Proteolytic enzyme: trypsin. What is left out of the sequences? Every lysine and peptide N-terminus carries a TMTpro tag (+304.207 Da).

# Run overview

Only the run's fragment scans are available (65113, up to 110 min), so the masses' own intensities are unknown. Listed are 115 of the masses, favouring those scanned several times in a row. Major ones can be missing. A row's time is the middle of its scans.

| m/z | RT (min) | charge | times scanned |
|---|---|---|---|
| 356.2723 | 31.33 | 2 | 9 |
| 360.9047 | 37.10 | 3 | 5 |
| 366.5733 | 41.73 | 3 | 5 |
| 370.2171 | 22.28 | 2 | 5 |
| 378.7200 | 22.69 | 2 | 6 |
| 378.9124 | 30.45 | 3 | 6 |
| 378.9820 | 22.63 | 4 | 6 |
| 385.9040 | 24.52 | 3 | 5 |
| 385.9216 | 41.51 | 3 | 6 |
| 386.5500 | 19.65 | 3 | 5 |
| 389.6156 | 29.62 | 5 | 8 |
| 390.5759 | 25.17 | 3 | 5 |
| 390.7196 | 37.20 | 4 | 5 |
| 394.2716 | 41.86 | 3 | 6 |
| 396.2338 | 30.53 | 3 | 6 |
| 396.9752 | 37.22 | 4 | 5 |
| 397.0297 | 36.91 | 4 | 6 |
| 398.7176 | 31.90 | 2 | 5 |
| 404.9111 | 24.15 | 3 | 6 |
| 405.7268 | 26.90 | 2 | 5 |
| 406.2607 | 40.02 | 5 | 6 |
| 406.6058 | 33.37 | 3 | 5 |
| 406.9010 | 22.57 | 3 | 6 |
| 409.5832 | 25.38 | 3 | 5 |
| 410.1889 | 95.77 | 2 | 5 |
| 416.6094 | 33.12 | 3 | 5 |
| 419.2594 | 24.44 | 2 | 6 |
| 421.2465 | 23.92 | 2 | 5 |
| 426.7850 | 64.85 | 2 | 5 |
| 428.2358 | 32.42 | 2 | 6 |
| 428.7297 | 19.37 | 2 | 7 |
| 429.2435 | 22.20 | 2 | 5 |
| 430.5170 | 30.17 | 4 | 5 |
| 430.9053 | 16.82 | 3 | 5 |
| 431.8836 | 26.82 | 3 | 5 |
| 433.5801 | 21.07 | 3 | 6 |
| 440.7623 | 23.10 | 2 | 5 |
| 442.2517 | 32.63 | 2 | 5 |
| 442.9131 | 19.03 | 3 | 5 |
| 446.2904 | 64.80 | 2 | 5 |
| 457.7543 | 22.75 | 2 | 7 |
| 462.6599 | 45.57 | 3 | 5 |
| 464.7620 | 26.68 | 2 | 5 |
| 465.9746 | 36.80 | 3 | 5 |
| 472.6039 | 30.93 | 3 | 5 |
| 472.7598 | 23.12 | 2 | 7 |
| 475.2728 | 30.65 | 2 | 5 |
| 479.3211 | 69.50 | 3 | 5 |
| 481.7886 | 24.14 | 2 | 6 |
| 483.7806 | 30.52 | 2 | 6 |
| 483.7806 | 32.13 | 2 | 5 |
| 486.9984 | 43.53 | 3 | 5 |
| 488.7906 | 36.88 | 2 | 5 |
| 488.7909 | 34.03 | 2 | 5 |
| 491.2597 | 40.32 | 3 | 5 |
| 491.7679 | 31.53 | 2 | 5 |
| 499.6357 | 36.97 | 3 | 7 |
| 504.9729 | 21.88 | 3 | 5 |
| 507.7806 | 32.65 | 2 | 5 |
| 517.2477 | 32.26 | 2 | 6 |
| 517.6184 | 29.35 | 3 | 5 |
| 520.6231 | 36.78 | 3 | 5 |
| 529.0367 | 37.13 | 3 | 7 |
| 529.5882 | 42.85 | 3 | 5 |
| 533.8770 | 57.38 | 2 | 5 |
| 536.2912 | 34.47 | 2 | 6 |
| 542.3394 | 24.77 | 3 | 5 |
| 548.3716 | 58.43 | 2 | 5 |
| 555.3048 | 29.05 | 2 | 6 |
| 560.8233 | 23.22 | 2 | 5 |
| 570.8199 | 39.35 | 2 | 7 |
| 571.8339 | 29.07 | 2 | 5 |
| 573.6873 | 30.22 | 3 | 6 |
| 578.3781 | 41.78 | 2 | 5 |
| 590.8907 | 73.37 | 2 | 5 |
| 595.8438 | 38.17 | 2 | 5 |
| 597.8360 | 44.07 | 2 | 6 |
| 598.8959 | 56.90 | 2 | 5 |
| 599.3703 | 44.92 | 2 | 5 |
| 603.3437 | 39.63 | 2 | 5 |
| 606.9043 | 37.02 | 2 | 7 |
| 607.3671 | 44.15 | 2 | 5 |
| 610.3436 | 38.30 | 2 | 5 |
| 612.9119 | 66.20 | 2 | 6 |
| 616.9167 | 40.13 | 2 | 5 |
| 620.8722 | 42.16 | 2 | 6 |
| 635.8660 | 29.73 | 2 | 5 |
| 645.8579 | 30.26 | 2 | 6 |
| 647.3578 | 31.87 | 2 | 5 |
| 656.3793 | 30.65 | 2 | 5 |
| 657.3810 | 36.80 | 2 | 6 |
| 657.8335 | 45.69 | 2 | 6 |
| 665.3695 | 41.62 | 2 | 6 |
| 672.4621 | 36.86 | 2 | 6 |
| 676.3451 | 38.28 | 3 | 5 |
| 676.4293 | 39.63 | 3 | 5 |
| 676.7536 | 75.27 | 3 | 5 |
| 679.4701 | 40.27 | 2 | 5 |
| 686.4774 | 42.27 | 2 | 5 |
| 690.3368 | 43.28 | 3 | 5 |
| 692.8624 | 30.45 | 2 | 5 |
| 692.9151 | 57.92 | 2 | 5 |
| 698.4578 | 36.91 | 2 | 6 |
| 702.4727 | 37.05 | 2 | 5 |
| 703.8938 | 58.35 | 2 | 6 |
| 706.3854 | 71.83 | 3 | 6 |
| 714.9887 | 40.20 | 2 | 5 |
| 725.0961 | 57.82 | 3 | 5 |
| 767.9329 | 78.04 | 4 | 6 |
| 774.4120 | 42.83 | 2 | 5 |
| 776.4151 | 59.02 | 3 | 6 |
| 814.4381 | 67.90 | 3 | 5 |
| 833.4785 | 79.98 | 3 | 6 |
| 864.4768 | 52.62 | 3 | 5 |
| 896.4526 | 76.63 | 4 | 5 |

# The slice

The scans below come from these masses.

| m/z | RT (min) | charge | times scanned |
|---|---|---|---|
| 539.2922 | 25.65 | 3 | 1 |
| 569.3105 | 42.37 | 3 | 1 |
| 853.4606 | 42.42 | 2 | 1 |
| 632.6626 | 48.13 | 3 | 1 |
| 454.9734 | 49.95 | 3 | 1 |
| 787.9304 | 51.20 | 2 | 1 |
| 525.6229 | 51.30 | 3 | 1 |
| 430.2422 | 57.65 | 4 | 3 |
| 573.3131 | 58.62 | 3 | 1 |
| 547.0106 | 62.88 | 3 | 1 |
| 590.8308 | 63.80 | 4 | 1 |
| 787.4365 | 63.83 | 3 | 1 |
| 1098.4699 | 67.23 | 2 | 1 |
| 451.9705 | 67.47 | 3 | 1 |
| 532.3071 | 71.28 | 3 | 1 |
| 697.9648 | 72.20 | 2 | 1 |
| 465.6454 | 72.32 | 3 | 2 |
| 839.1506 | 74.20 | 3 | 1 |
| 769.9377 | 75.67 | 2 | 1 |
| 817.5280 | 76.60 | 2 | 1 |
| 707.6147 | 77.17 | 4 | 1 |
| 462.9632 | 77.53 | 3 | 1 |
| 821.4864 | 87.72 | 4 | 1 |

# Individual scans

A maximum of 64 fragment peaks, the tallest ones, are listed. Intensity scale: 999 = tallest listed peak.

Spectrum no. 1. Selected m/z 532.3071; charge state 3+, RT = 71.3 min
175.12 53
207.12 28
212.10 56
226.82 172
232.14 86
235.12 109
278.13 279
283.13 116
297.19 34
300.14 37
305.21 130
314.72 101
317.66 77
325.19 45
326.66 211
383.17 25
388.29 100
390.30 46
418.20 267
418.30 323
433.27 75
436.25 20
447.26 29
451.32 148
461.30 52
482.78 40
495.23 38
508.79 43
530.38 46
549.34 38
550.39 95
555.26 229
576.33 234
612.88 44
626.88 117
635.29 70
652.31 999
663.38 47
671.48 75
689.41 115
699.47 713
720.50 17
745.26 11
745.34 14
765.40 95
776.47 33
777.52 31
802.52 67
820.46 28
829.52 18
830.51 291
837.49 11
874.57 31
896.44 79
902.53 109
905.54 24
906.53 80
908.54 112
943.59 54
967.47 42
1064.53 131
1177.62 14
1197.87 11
Interpretation: LLPAMLPHGEGR, confident, 99%
Fragment annotation: 175.12: y1; 207.12: int. PH-CO; 232.14: y2; 235.12: int. PH; 278.13: y5 2+; 300.14: int. PAM; 305.21: cleaved tag; 317.66: y6-H2O 2+; 326.66: y6 2+; 390.30: a1; 418.20: y4; 418.30: b1; 555.26: y5; 635.29: y6-NH3; 652.31: y6; 671.48: a4; 699.47: b4; 765.40: y7; 802.52: a5; 830.51: b5; 896.44: y8; 943.59: b6; 967.47: y9; 1064.53: y10; 1177.62: y11
Likely also present: GVDIMKPGGLVK (4+), giving 451.32: y1; 461.30: b2; 550.39: y2; 576.33: b3; 689.41: b4; 720.50: y4; 777.52: y5; 820.46: b5; 874.57: y6

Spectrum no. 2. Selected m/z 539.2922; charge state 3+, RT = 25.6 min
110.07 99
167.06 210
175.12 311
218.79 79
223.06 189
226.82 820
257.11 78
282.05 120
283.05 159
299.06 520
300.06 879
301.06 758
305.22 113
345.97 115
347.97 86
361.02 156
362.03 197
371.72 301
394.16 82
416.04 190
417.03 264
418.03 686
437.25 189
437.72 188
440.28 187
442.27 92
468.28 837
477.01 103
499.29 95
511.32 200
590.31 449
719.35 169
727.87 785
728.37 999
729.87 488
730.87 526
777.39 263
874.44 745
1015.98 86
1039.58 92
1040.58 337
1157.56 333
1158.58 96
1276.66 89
Interpretation: HSGRPPNEVYR, confident, 99%
Fragment annotation: 110.07: Imm-H; 175.12: y1; 305.22: cleaved tag; 371.72: b4 2+; 437.25: y3; 437.72: y7 2+; 442.27: b1; 590.31: b8 2+; 777.39: y6; 874.44: y7; 1157.56: y10-NH3

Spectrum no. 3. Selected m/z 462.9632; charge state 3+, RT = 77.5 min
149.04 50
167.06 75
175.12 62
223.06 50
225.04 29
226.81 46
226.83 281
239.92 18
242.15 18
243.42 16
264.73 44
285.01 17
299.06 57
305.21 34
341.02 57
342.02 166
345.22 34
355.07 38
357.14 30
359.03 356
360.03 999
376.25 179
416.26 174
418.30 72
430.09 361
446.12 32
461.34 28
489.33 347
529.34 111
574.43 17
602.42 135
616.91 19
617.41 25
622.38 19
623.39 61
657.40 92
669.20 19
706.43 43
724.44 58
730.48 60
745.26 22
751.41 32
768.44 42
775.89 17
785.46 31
Interpretation: AILQQIAAVR, confident, 99%
Fragment annotation: 175.12: y1; 242.15: int. AAV; 305.21: cleaved tag; 345.22: y3; 376.25: b1; 416.26: y4; 461.34: a2; 489.33: b2; 529.34: y5; 574.43: a3; 602.42: b3; 657.40: y6; 730.48: b4; 768.44: y7-NH3; 785.46: y7

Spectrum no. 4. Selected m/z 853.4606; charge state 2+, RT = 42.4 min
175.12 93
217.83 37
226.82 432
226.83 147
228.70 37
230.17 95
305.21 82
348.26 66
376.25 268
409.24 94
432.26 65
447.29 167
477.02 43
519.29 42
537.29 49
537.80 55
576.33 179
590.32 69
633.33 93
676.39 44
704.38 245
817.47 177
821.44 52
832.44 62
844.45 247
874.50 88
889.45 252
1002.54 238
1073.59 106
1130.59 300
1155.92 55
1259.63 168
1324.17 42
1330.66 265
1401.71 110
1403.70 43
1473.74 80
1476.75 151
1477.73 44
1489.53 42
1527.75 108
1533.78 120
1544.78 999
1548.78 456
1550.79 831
Interpretation: AAEQLGQANSAVSR, confident, 99%
Fragment annotation: 175.12: y1; 305.21: cleaved tag; 348.26: a1; 376.25: b1; 432.26: y4; 447.29: b2; 519.29: y5; 576.33: b3; 633.33: y6; 676.39: a4; 704.38: b4; 817.47: b5; 844.45: precursor-H2O 2+; 874.50: b6; 889.45: y9; 1073.59: b8; 1130.59: y11; 1259.63: y12; 1330.66: y13

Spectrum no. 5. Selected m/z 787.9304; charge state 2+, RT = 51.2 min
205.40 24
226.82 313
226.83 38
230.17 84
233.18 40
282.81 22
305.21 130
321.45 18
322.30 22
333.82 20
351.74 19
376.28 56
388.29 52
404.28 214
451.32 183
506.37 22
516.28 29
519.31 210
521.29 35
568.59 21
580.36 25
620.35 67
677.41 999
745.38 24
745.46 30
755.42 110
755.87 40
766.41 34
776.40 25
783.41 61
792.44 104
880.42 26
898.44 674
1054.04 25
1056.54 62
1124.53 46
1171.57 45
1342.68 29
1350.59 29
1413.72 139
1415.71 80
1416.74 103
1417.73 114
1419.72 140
Interpretation: VDTYDPEK, confident, 99%
Fragment annotation: 305.21: cleaved tag; 376.28: a1; 404.28: b1; 451.32: y1; 519.31: b2; 580.36: y2; 620.35: b3; 677.41: y3; 755.42: a4; 783.41: b4; 792.44: y4; 880.42: b5-H2O; 898.44: b5; 1056.54: y6; 1124.53: b7; 1171.57: y7

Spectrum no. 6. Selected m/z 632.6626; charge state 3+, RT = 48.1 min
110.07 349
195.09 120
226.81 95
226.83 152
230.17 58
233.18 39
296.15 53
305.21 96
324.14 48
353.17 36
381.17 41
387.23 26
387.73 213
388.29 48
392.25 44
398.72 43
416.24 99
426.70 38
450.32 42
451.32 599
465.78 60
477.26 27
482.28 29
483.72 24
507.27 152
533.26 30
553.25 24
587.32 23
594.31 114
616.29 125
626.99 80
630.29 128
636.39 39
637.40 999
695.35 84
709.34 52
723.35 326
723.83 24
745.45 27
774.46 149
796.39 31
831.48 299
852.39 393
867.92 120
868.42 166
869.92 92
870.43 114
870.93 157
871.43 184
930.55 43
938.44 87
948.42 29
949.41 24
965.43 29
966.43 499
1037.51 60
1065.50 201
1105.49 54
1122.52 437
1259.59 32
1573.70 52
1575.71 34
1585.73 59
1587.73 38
Interpretation: SDSEENVGHWK, confident, 99%
Fragment annotation: 110.07: Imm-H; 195.09: int. GH; 296.15: int. HW-CO; 305.21: cleaved tag; 324.14: int. HW; 381.17: int. GHW; 387.73: y3 2+; 392.25: b1; 416.24: y4 2+; 451.32: y1; 465.78: y5 2+; 507.27: b2; 587.32: y7 2+; 594.31: b3; 626.99: precursor-NH3 3+; 630.29: b9 2+; 637.40: y2; 695.35: y9 2+; 723.35: b4; 774.46: y3; 831.48: y4; 852.39: b5; 930.55: y5; 938.44: a6; 948.42: b6-H2O; 949.41: b6-NH3; 966.43: b6; 1037.51: a7; 1065.50: b7; 1105.49: b8-NH3; 1122.52: b8; 1259.59: b9

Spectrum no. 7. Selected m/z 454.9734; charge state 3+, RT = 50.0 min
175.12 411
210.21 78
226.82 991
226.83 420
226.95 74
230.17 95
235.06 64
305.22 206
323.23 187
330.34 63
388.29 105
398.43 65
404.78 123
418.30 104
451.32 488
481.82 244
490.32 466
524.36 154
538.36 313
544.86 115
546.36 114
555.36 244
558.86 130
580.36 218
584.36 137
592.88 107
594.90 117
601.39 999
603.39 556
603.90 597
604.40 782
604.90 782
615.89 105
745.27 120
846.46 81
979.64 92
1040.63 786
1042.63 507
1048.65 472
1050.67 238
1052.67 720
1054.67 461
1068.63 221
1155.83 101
Interpretation: AKPGLLR, possible, 55%
Fragment annotation: 175.12: y1; 305.22: cleaved tag; 404.78: b2 2+; 481.82: b4 2+; 538.36: b5 2+; 555.36: y5; 594.90: b6 2+

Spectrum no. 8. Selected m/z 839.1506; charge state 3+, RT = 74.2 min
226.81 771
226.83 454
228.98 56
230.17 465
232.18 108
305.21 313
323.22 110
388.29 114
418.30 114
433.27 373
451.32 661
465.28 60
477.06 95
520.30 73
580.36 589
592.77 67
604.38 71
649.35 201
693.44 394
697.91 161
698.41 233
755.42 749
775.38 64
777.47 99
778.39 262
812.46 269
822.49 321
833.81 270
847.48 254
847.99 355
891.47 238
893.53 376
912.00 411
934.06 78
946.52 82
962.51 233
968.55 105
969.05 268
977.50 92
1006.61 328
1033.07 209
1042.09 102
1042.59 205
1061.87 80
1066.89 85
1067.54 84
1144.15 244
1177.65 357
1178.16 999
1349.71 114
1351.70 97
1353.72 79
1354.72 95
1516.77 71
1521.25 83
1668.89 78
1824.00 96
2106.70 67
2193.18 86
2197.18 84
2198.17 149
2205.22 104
Interpretation: QSEELAKDIAEIEK, confident, 99%
Fragment annotation: 305.21: cleaved tag; 433.27: b1; 451.32: y1; 520.30: b2; 580.36: y2; 649.35: b3; 693.44: y3; 697.91: b7 2+; 698.41: b7 2+ M+1; 755.42: b8 2+; 777.47: y8 2+; 778.39: b4; 822.49: y4; 847.48: b10 2+; 847.99: b10 2+ M+1; 891.47: b5; 893.53: y5; 912.00: b11 2+; 934.06: y11 2+; 962.51: b6; 968.55: b12 2+; 1006.61: y6; 1033.07: b13 2+; 1042.09: y13 2+; 1042.59: y13 2+ M+1

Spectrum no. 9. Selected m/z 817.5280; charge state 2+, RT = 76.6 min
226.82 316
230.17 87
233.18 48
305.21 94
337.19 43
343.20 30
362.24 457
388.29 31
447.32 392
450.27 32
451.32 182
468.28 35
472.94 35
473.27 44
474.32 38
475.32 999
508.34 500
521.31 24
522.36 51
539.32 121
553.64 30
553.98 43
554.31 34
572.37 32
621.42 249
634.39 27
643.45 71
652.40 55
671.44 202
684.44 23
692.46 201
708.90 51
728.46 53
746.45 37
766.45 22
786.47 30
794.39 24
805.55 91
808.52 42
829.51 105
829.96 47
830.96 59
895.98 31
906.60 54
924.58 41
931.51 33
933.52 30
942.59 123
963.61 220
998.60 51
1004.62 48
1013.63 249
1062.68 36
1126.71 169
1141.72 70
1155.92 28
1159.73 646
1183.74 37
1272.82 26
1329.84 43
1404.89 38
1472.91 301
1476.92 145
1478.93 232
Interpretation: GIPVGTLAIGK, confident, 99%
Fragment annotation: 305.21: cleaved tag; 343.20: int. GTLA; 362.24: b1; 447.32: a2; 451.32: y1; 468.28: int. PVGTL; 475.32: b2; 508.34: y2; 539.32: int. PVGTLA; 572.37: b3; 621.42: y3; 643.45: a4; 671.44: b4; 692.46: y4; 728.46: b5; 805.55: y5; 808.52: precursor-H2O 2+; 829.51: b6; 906.60: y6; 924.58: b7-H2O; 942.59: b7; 963.61: y7; 1013.63: b8; 1062.68: y8; 1126.71: b9; 1141.72: y9-H2O; 1159.73: y9; 1183.74: b10; 1272.82: y10

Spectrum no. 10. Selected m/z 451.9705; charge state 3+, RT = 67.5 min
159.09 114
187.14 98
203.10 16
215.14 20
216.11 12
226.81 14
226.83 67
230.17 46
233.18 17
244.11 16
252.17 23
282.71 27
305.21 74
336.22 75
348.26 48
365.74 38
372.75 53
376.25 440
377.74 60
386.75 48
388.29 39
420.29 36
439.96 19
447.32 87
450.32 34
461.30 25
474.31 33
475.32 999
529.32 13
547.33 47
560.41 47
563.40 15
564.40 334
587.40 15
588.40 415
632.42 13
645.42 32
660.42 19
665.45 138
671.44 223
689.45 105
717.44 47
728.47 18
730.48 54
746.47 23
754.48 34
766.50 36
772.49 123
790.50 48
Interpretation: AVLTTLK, probable, 95%
Fragment annotation: 187.14: int. LT-CO; 203.10: int. TT; 215.14: int. LT; 282.71: y2 2+; 305.21: cleaved tag; 348.26: a1; 376.25: b1; 447.32: a2; 475.32: b2; 560.41: a3; 564.40: y2; 588.40: b3; 665.45: y3; 671.44: b4-H2O; 689.45: b4; 766.50: y4; 772.49: b5-H2O; 790.50: b5

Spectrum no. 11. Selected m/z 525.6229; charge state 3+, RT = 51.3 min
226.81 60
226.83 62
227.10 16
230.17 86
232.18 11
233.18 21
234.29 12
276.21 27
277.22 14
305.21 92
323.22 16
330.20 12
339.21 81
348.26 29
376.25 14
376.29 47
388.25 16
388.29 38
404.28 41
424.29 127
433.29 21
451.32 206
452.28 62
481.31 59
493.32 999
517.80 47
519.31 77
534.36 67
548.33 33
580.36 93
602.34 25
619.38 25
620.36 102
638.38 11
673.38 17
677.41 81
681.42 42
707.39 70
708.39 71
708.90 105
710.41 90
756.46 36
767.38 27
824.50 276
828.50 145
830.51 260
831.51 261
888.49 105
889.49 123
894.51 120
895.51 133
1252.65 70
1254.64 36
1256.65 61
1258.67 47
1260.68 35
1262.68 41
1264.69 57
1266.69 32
Same neutral mass as scan 5, in a different charge state and at about the same time. The peaks in common include scan 5's b1, b2, b3, y1, y2 and y3.
Interpretation: VDTYDPEK, confident, 98%
Fragment annotation: 305.21: cleaved tag; 330.20: y3-H2O 2+; 339.21: y3 2+; 376.29: a1; 404.28: b1; 451.32: y1; 519.31: b2; 580.36: y2; 602.34: b3-H2O; 620.36: b3; 677.41: y3

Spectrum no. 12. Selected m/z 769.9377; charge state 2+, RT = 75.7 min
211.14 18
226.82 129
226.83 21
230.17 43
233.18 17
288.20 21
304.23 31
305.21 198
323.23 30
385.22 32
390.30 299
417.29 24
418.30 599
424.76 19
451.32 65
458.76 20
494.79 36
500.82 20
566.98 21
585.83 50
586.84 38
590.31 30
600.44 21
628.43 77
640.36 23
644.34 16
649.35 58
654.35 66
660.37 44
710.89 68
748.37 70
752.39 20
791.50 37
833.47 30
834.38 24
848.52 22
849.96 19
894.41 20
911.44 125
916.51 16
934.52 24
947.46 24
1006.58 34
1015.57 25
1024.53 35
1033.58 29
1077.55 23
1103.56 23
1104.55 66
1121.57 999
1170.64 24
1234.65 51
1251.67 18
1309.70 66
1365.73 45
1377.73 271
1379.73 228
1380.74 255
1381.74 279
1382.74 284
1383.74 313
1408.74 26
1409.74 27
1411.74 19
Interpretation: LPIYGTGMNIR, confident, 99%
Fragment annotation: 211.14: int. PI; 288.20: y2; 305.21: cleaved tag; 385.22: y3-NH3; 390.30: a1; 418.30: b1; 590.31: y5; 600.44: a3; 628.43: b3; 748.37: y7; 791.50: b4; 848.52: b5; 894.41: y8-NH3; 911.44: y8; 1006.58: b7; 1024.53: y9; 1103.56: y10-H2O; 1104.55: y10-NH3; 1121.57: y10; 1234.65: b9-NH3; 1251.67: b9

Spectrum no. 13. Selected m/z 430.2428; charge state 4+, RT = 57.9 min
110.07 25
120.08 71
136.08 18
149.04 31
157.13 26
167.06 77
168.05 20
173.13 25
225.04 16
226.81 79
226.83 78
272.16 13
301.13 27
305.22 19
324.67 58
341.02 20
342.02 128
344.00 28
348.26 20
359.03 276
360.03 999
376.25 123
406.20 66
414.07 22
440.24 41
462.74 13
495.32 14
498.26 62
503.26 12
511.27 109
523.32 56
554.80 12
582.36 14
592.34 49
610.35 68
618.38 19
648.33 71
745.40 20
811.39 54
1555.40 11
Interpretation: AFSLAIYHAHQR, confident, 99%
Fragment annotation: 110.07: Imm-H; 120.08: Imm-F; 136.08: Imm-Y; 272.16: int. SLA; 305.22: cleaved tag; 324.67: y5 2+; 348.26: a1; 376.25: b1; 406.20: y6 2+; 440.24: y3; 462.74: y7 2+; 495.32: a2; 498.26: y8 2+; 511.27: y4; 523.32: b2; 554.80: y9 2+; 582.36: a3; 592.34: b3-H2O; 610.35: b3; 648.33: y5; 811.39: y6

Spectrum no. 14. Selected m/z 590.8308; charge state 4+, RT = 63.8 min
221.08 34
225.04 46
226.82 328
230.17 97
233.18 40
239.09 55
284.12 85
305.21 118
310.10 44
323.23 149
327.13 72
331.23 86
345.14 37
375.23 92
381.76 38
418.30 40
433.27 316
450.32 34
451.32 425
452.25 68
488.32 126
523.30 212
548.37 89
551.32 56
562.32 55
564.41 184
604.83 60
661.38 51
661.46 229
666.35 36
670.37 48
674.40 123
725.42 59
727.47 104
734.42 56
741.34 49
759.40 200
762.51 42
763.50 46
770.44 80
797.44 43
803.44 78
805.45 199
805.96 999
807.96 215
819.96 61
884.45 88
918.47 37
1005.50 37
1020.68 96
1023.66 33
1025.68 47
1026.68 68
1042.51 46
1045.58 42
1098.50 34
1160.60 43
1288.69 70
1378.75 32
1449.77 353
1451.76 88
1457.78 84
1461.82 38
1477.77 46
Interpretation: QPNDPGEITNEVTPIK, probable, 90%
Fragment annotation: 284.12: int. PGE; 305.21: cleaved tag; 327.13: int. PND; 331.23: y3 2+; 345.14: int. TNE; 381.76: y4 2+; 433.27: b1; 451.32: y1; 564.41: y2; 661.46: y3; 759.40: b4; 762.51: y4; 1042.51: b7

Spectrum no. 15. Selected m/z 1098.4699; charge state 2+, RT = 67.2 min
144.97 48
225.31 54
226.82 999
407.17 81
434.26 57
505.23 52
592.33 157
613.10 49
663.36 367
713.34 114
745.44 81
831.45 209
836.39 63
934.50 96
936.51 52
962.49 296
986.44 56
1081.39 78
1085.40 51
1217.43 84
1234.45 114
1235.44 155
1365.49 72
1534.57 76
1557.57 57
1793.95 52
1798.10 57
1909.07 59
Interpretation: ESAAPAMPGHDGMGGMGGMM, probable, 90%
Fragment annotation: 407.17: int. PGHD; 434.26: b1; 592.33: b3; 663.36: b4; 713.34: b12 2+; 831.45: b6; 934.50: a7; 962.49: b7; 1234.45: y13; 1235.44: y13 M+1; 1365.49: y14

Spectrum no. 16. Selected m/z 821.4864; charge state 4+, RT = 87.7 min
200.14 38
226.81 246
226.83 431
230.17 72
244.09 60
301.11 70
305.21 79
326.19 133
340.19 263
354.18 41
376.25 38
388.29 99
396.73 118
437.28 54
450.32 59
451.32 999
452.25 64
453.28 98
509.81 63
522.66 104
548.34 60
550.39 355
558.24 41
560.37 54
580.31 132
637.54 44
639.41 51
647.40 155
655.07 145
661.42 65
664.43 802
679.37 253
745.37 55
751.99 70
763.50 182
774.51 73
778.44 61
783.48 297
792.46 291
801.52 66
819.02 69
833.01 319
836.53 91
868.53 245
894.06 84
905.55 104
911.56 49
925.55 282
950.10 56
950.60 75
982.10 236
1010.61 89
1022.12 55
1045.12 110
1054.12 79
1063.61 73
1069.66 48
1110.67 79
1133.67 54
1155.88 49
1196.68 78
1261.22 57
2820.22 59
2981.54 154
Interpretation: M[+15.9949]QVILLDKVANLGSLGDQVNVK, confident, 99%
Fragment annotation: 244.09: int. DQ; 301.11: int. GDQ; 305.21: cleaved tag; 451.32: y1; 452.25: b1; 548.34: int. DK; 550.39: y2; 580.31: b2; 647.40: y3-NH3; 661.42: int. LDK; 664.43: y3; 679.37: b3; 763.50: y4; 774.51: int. LLDK; 783.48: b8 2+; 792.46: b4; 833.01: b9 2+; 868.53: b10 2+; 905.55: b5; 925.55: b11 2+; 982.10: b12 2+; 1010.61: b13 2+; 1045.12: b14-H2O 2+; 1054.12: b14 2+; 1069.66: b7-CH4SO; 1110.67: b15 2+; 1196.68: b17 2+

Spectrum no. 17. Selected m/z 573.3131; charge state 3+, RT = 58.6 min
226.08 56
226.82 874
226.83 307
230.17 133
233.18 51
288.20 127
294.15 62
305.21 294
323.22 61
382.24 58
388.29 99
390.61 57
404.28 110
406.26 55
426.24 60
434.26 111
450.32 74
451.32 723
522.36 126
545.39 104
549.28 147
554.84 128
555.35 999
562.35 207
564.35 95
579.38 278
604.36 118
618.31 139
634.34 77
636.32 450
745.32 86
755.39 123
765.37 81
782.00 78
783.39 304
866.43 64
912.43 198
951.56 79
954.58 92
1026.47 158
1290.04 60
Interpretation: EDSFENLQK, confident, 99%
Fragment annotation: 305.21: cleaved tag; 434.26: b1; 451.32: y1; 549.28: b2; 562.35: y2-NH3; 579.38: y2; 618.31: b3-H2O; 636.32: b3; 755.39: a4; 765.37: b4-H2O; 783.39: b4; 912.43: b5; 1026.47: b6

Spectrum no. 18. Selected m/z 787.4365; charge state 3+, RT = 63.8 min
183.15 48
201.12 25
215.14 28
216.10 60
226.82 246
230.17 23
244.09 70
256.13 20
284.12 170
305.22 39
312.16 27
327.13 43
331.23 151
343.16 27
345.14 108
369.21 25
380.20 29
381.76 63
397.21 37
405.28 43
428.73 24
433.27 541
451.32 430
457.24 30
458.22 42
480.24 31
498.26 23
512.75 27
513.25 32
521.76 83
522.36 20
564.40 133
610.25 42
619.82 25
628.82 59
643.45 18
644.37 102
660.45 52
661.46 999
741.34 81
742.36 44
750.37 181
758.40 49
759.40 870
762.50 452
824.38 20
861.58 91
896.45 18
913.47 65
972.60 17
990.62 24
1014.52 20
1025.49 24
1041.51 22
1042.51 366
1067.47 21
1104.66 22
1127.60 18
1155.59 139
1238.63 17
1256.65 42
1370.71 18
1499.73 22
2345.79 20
Same neutral mass as scan 14, at another charge and at about the same time. The peaks in common include that scan's b4, b7, y1, y2, y3, y3 2+, y4 and y4 2+.
Interpretation: QPNDPGEITNEVTPIK, confident, 99%
Fragment annotation: 201.12: int. VT; 215.14: int. IT; 216.10: int. TN; 244.09: int. NE; 284.12: int. PGE; 305.22: cleaved tag; 327.13: int. PND; 331.23: y3 2+; 343.16: int. NEV; 345.14: int. TNE; 381.76: y4 2+; 397.21: int. PGEI; 405.28: a1; 433.27: b1; 451.32: y1; 458.22: int. EITN; 498.26: int. PGEIT; 564.40: y2; 610.25: int. PNDPGE; 643.45: y3-H2O; 644.37: b3; 661.46: y3; 759.40: b4; 762.50: y4; 861.58: y5; 896.45: b6-NH3; 913.47: b6; 972.60: y6-H2O; 990.62: y6; 1014.52: a7; 1025.49: b7-NH3; 1042.51: b7; 1104.66: y7; 1127.60: a8; 1155.59: b8; 1238.63: b9-H2O; 1256.65: b9; 1499.73: b11

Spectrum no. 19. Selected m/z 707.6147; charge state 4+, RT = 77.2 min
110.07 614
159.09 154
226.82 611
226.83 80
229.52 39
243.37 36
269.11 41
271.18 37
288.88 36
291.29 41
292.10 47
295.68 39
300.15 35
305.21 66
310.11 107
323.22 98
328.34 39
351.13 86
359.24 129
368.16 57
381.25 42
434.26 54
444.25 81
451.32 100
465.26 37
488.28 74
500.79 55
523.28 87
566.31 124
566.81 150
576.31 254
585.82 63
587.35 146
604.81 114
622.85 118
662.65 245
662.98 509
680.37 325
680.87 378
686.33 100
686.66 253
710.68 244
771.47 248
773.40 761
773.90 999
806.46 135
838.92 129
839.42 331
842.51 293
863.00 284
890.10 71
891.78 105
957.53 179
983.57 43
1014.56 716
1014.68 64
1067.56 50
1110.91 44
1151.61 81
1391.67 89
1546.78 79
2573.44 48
Interpretation: ERAPELMIDGEMHGDAALVEAIR, confident, 99%
Fragment annotation: 110.07: Imm-H; 269.11: int. MH; 271.18: y2-NH3; 295.68: b2 2+; 300.15: int. VEA; 305.21: cleaved tag; 310.11: int. HGD; 359.24: y3; 434.26: b1; 444.25: b5 2+; 488.28: y4; 500.79: b6 2+; 566.31: b7 2+; 566.81: b7 2+ M+1; 576.31: y11 2+; 587.35: y5; 622.85: b8 2+; 662.65: b15 3+; 662.98: b15 3+ M+1; 680.37: b9 2+; 680.87: b9 2+ M+1; 686.33: b16 3+; 771.47: y7; 773.40: b11 2+; 773.90: b11 2+ M+1; 838.92: b12 2+; 842.51: y8; 957.53: y9; 1014.56: y10; 1151.61: y11

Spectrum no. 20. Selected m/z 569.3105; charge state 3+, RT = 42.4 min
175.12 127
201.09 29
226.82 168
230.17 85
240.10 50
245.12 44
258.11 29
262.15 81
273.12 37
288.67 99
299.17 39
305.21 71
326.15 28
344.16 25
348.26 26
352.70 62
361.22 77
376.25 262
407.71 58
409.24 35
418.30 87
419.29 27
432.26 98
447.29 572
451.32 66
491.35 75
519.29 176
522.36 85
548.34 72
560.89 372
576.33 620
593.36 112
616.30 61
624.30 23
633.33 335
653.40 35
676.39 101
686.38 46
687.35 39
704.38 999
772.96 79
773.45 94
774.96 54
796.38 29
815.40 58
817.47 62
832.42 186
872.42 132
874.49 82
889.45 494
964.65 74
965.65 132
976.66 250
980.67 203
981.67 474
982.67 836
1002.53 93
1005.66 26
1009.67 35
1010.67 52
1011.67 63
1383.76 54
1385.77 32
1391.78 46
The same neutral mass as scan 4, at another charge and at about the same time. Recurring here: scan 4's b4, b5, b6, y1, y4, y5, y6 and y9.
Interpretation: AAEQLGQANSAVSR, confident, 99%
Fragment annotation: 175.12: y1; 201.09: int. AE; 240.10: int. EQ-H2O; 245.12: y2-NH3; 258.11: int. EQ; 262.15: y2; 273.12: int. ANS; 299.17: int. QLG; 305.21: cleaved tag; 344.16: int. ANSA; 348.26: a1; 361.22: y3; 376.25: b1; 407.71: y8-H2O 2+; 419.29: a2; 432.26: y4; 447.29: b2; 519.29: y5; 548.34: a3; 576.33: b3; 616.30: y6-NH3; 633.33: y6; 676.39: a4; 686.38: b4-H2O; 704.38: b4; 815.40: y8-NH3; 817.47: b5; 832.42: y8; 872.42: y9-NH3; 874.49: b6; 889.45: y9; 1002.53: y10

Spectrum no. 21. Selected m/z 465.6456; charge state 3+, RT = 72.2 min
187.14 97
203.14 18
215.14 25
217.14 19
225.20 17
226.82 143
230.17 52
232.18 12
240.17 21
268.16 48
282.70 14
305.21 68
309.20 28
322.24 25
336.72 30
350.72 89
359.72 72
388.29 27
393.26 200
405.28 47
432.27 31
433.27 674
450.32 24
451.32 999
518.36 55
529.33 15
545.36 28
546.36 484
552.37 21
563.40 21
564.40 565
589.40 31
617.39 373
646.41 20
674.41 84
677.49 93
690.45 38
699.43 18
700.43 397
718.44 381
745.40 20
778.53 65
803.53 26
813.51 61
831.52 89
Interpretation: QLATLIK, probable, 90%; alternatively QLATLLK, unlikely, 5%
The sequence fits with Ile and with Leu.
Fragment annotation (best match): 187.14: int. TL-CO; 215.14: int. TL; 282.70: y2 2+; 305.21: cleaved tag; 405.28: a1; 433.27: b1; 451.32: y1; 518.36: a2; 529.33: b2-NH3; 546.36: b2; 564.40: y2; 589.40: a3; 617.39: b3; 677.49: y3; 690.45: a4; 700.43: b4-H2O; 718.44: b4; 778.53: y4; 803.53: a5; 813.51: b5-H2O; 831.52: b5

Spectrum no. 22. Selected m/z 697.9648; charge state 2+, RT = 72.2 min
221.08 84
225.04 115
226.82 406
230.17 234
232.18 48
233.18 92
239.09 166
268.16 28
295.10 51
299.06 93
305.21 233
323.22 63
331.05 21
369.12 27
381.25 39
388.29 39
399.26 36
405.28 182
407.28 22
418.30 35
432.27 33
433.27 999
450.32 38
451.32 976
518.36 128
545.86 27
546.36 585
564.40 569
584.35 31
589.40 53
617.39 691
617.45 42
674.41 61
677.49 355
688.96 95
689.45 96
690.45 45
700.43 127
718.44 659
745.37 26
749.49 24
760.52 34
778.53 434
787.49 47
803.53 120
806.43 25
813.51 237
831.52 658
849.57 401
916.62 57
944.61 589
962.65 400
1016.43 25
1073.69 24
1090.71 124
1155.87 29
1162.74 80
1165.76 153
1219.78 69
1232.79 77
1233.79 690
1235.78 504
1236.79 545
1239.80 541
The same neutral mass as scan 21, in a different charge state and at about the same time. The peaks in common include scan 21's b2, b3, b4, b5, y1, y2, y3 and y4.
Interpretation: QLATLIK, probable, 90%; alternatively QLATLLK, unlikely, 5%
The sequence fits with Ile and with Leu.
Fragment annotation (best match): 305.21: cleaved tag; 399.26: int. LATL; 405.28: a1; 433.27: b1; 451.32: y1; 518.36: a2; 546.36: b2; 564.40: y2; 589.40: a3; 617.39: b3; 677.49: y3; 688.96: precursor-H2O 2+; 689.45: precursor-NH3 2+; 690.45: a4; 700.43: b4-H2O; 718.44: b4; 760.52: y4-H2O; 778.53: y4; 803.53: a5; 813.51: b5-H2O; 831.52: b5; 849.57: y5; 916.62: a6; 944.61: b6; 962.65: y6

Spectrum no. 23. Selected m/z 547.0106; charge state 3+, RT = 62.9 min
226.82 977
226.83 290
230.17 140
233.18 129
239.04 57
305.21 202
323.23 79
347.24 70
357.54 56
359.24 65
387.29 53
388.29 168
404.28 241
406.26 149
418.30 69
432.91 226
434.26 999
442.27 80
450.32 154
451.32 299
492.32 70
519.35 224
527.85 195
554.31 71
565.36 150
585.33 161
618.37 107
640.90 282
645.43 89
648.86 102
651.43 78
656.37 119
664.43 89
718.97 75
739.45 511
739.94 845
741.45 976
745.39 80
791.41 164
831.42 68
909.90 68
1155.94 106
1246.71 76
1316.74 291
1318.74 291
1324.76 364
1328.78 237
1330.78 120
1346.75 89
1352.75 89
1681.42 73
Interpretation: VFKAPELAR, probable, 90%
Fragment annotation: 305.21: cleaved tag; 359.24: y3; 404.28: b1; 492.32: b3 2+; 527.85: b4 2+; 585.33: y5; 618.37: y8 2+; 640.90: b6 2+; 656.37: y6

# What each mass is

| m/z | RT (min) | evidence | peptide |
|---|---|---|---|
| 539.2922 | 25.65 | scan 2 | HSGRPPNEVYR |
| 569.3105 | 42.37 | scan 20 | AAEQLGQANSAVSR |
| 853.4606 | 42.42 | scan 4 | AAEQLGQANSAVSR |
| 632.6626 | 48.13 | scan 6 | SDSEENVGHWK |
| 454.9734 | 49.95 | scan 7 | AKPGLLR (uncertain) |
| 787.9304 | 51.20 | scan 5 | VDTYDPEK |
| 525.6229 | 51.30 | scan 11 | VDTYDPEK |
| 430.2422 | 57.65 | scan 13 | AFSLAIYHAHQR |
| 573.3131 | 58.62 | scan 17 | EDSFENLQK |
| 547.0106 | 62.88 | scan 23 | VFKAPELAR |
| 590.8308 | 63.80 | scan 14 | QPNDPGEITNEVTPIK |
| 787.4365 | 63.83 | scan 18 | QPNDPGEITNEVTPIK |
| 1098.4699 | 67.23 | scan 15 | ESAAPAMPGHDGMGGMGGMM |
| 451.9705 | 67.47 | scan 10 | AVLTTLK |
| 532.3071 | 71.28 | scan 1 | LLPAMLPHGEGR |
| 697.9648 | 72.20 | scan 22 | QLATLIK |
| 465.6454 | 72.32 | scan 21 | QLATLIK |
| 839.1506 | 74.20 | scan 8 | QSEELAKDIAEIEK |
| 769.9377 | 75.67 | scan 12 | LPIYGTGMNIR |
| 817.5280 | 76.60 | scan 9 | GIPVGTLAIGK |
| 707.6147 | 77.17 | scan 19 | ERAPELMIDGEMHGDAALVEAIR |
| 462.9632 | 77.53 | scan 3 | AILQQIAAVR |
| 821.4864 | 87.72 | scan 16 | M[+15.9949]QVILLDKVANLGSLGDQVNVK |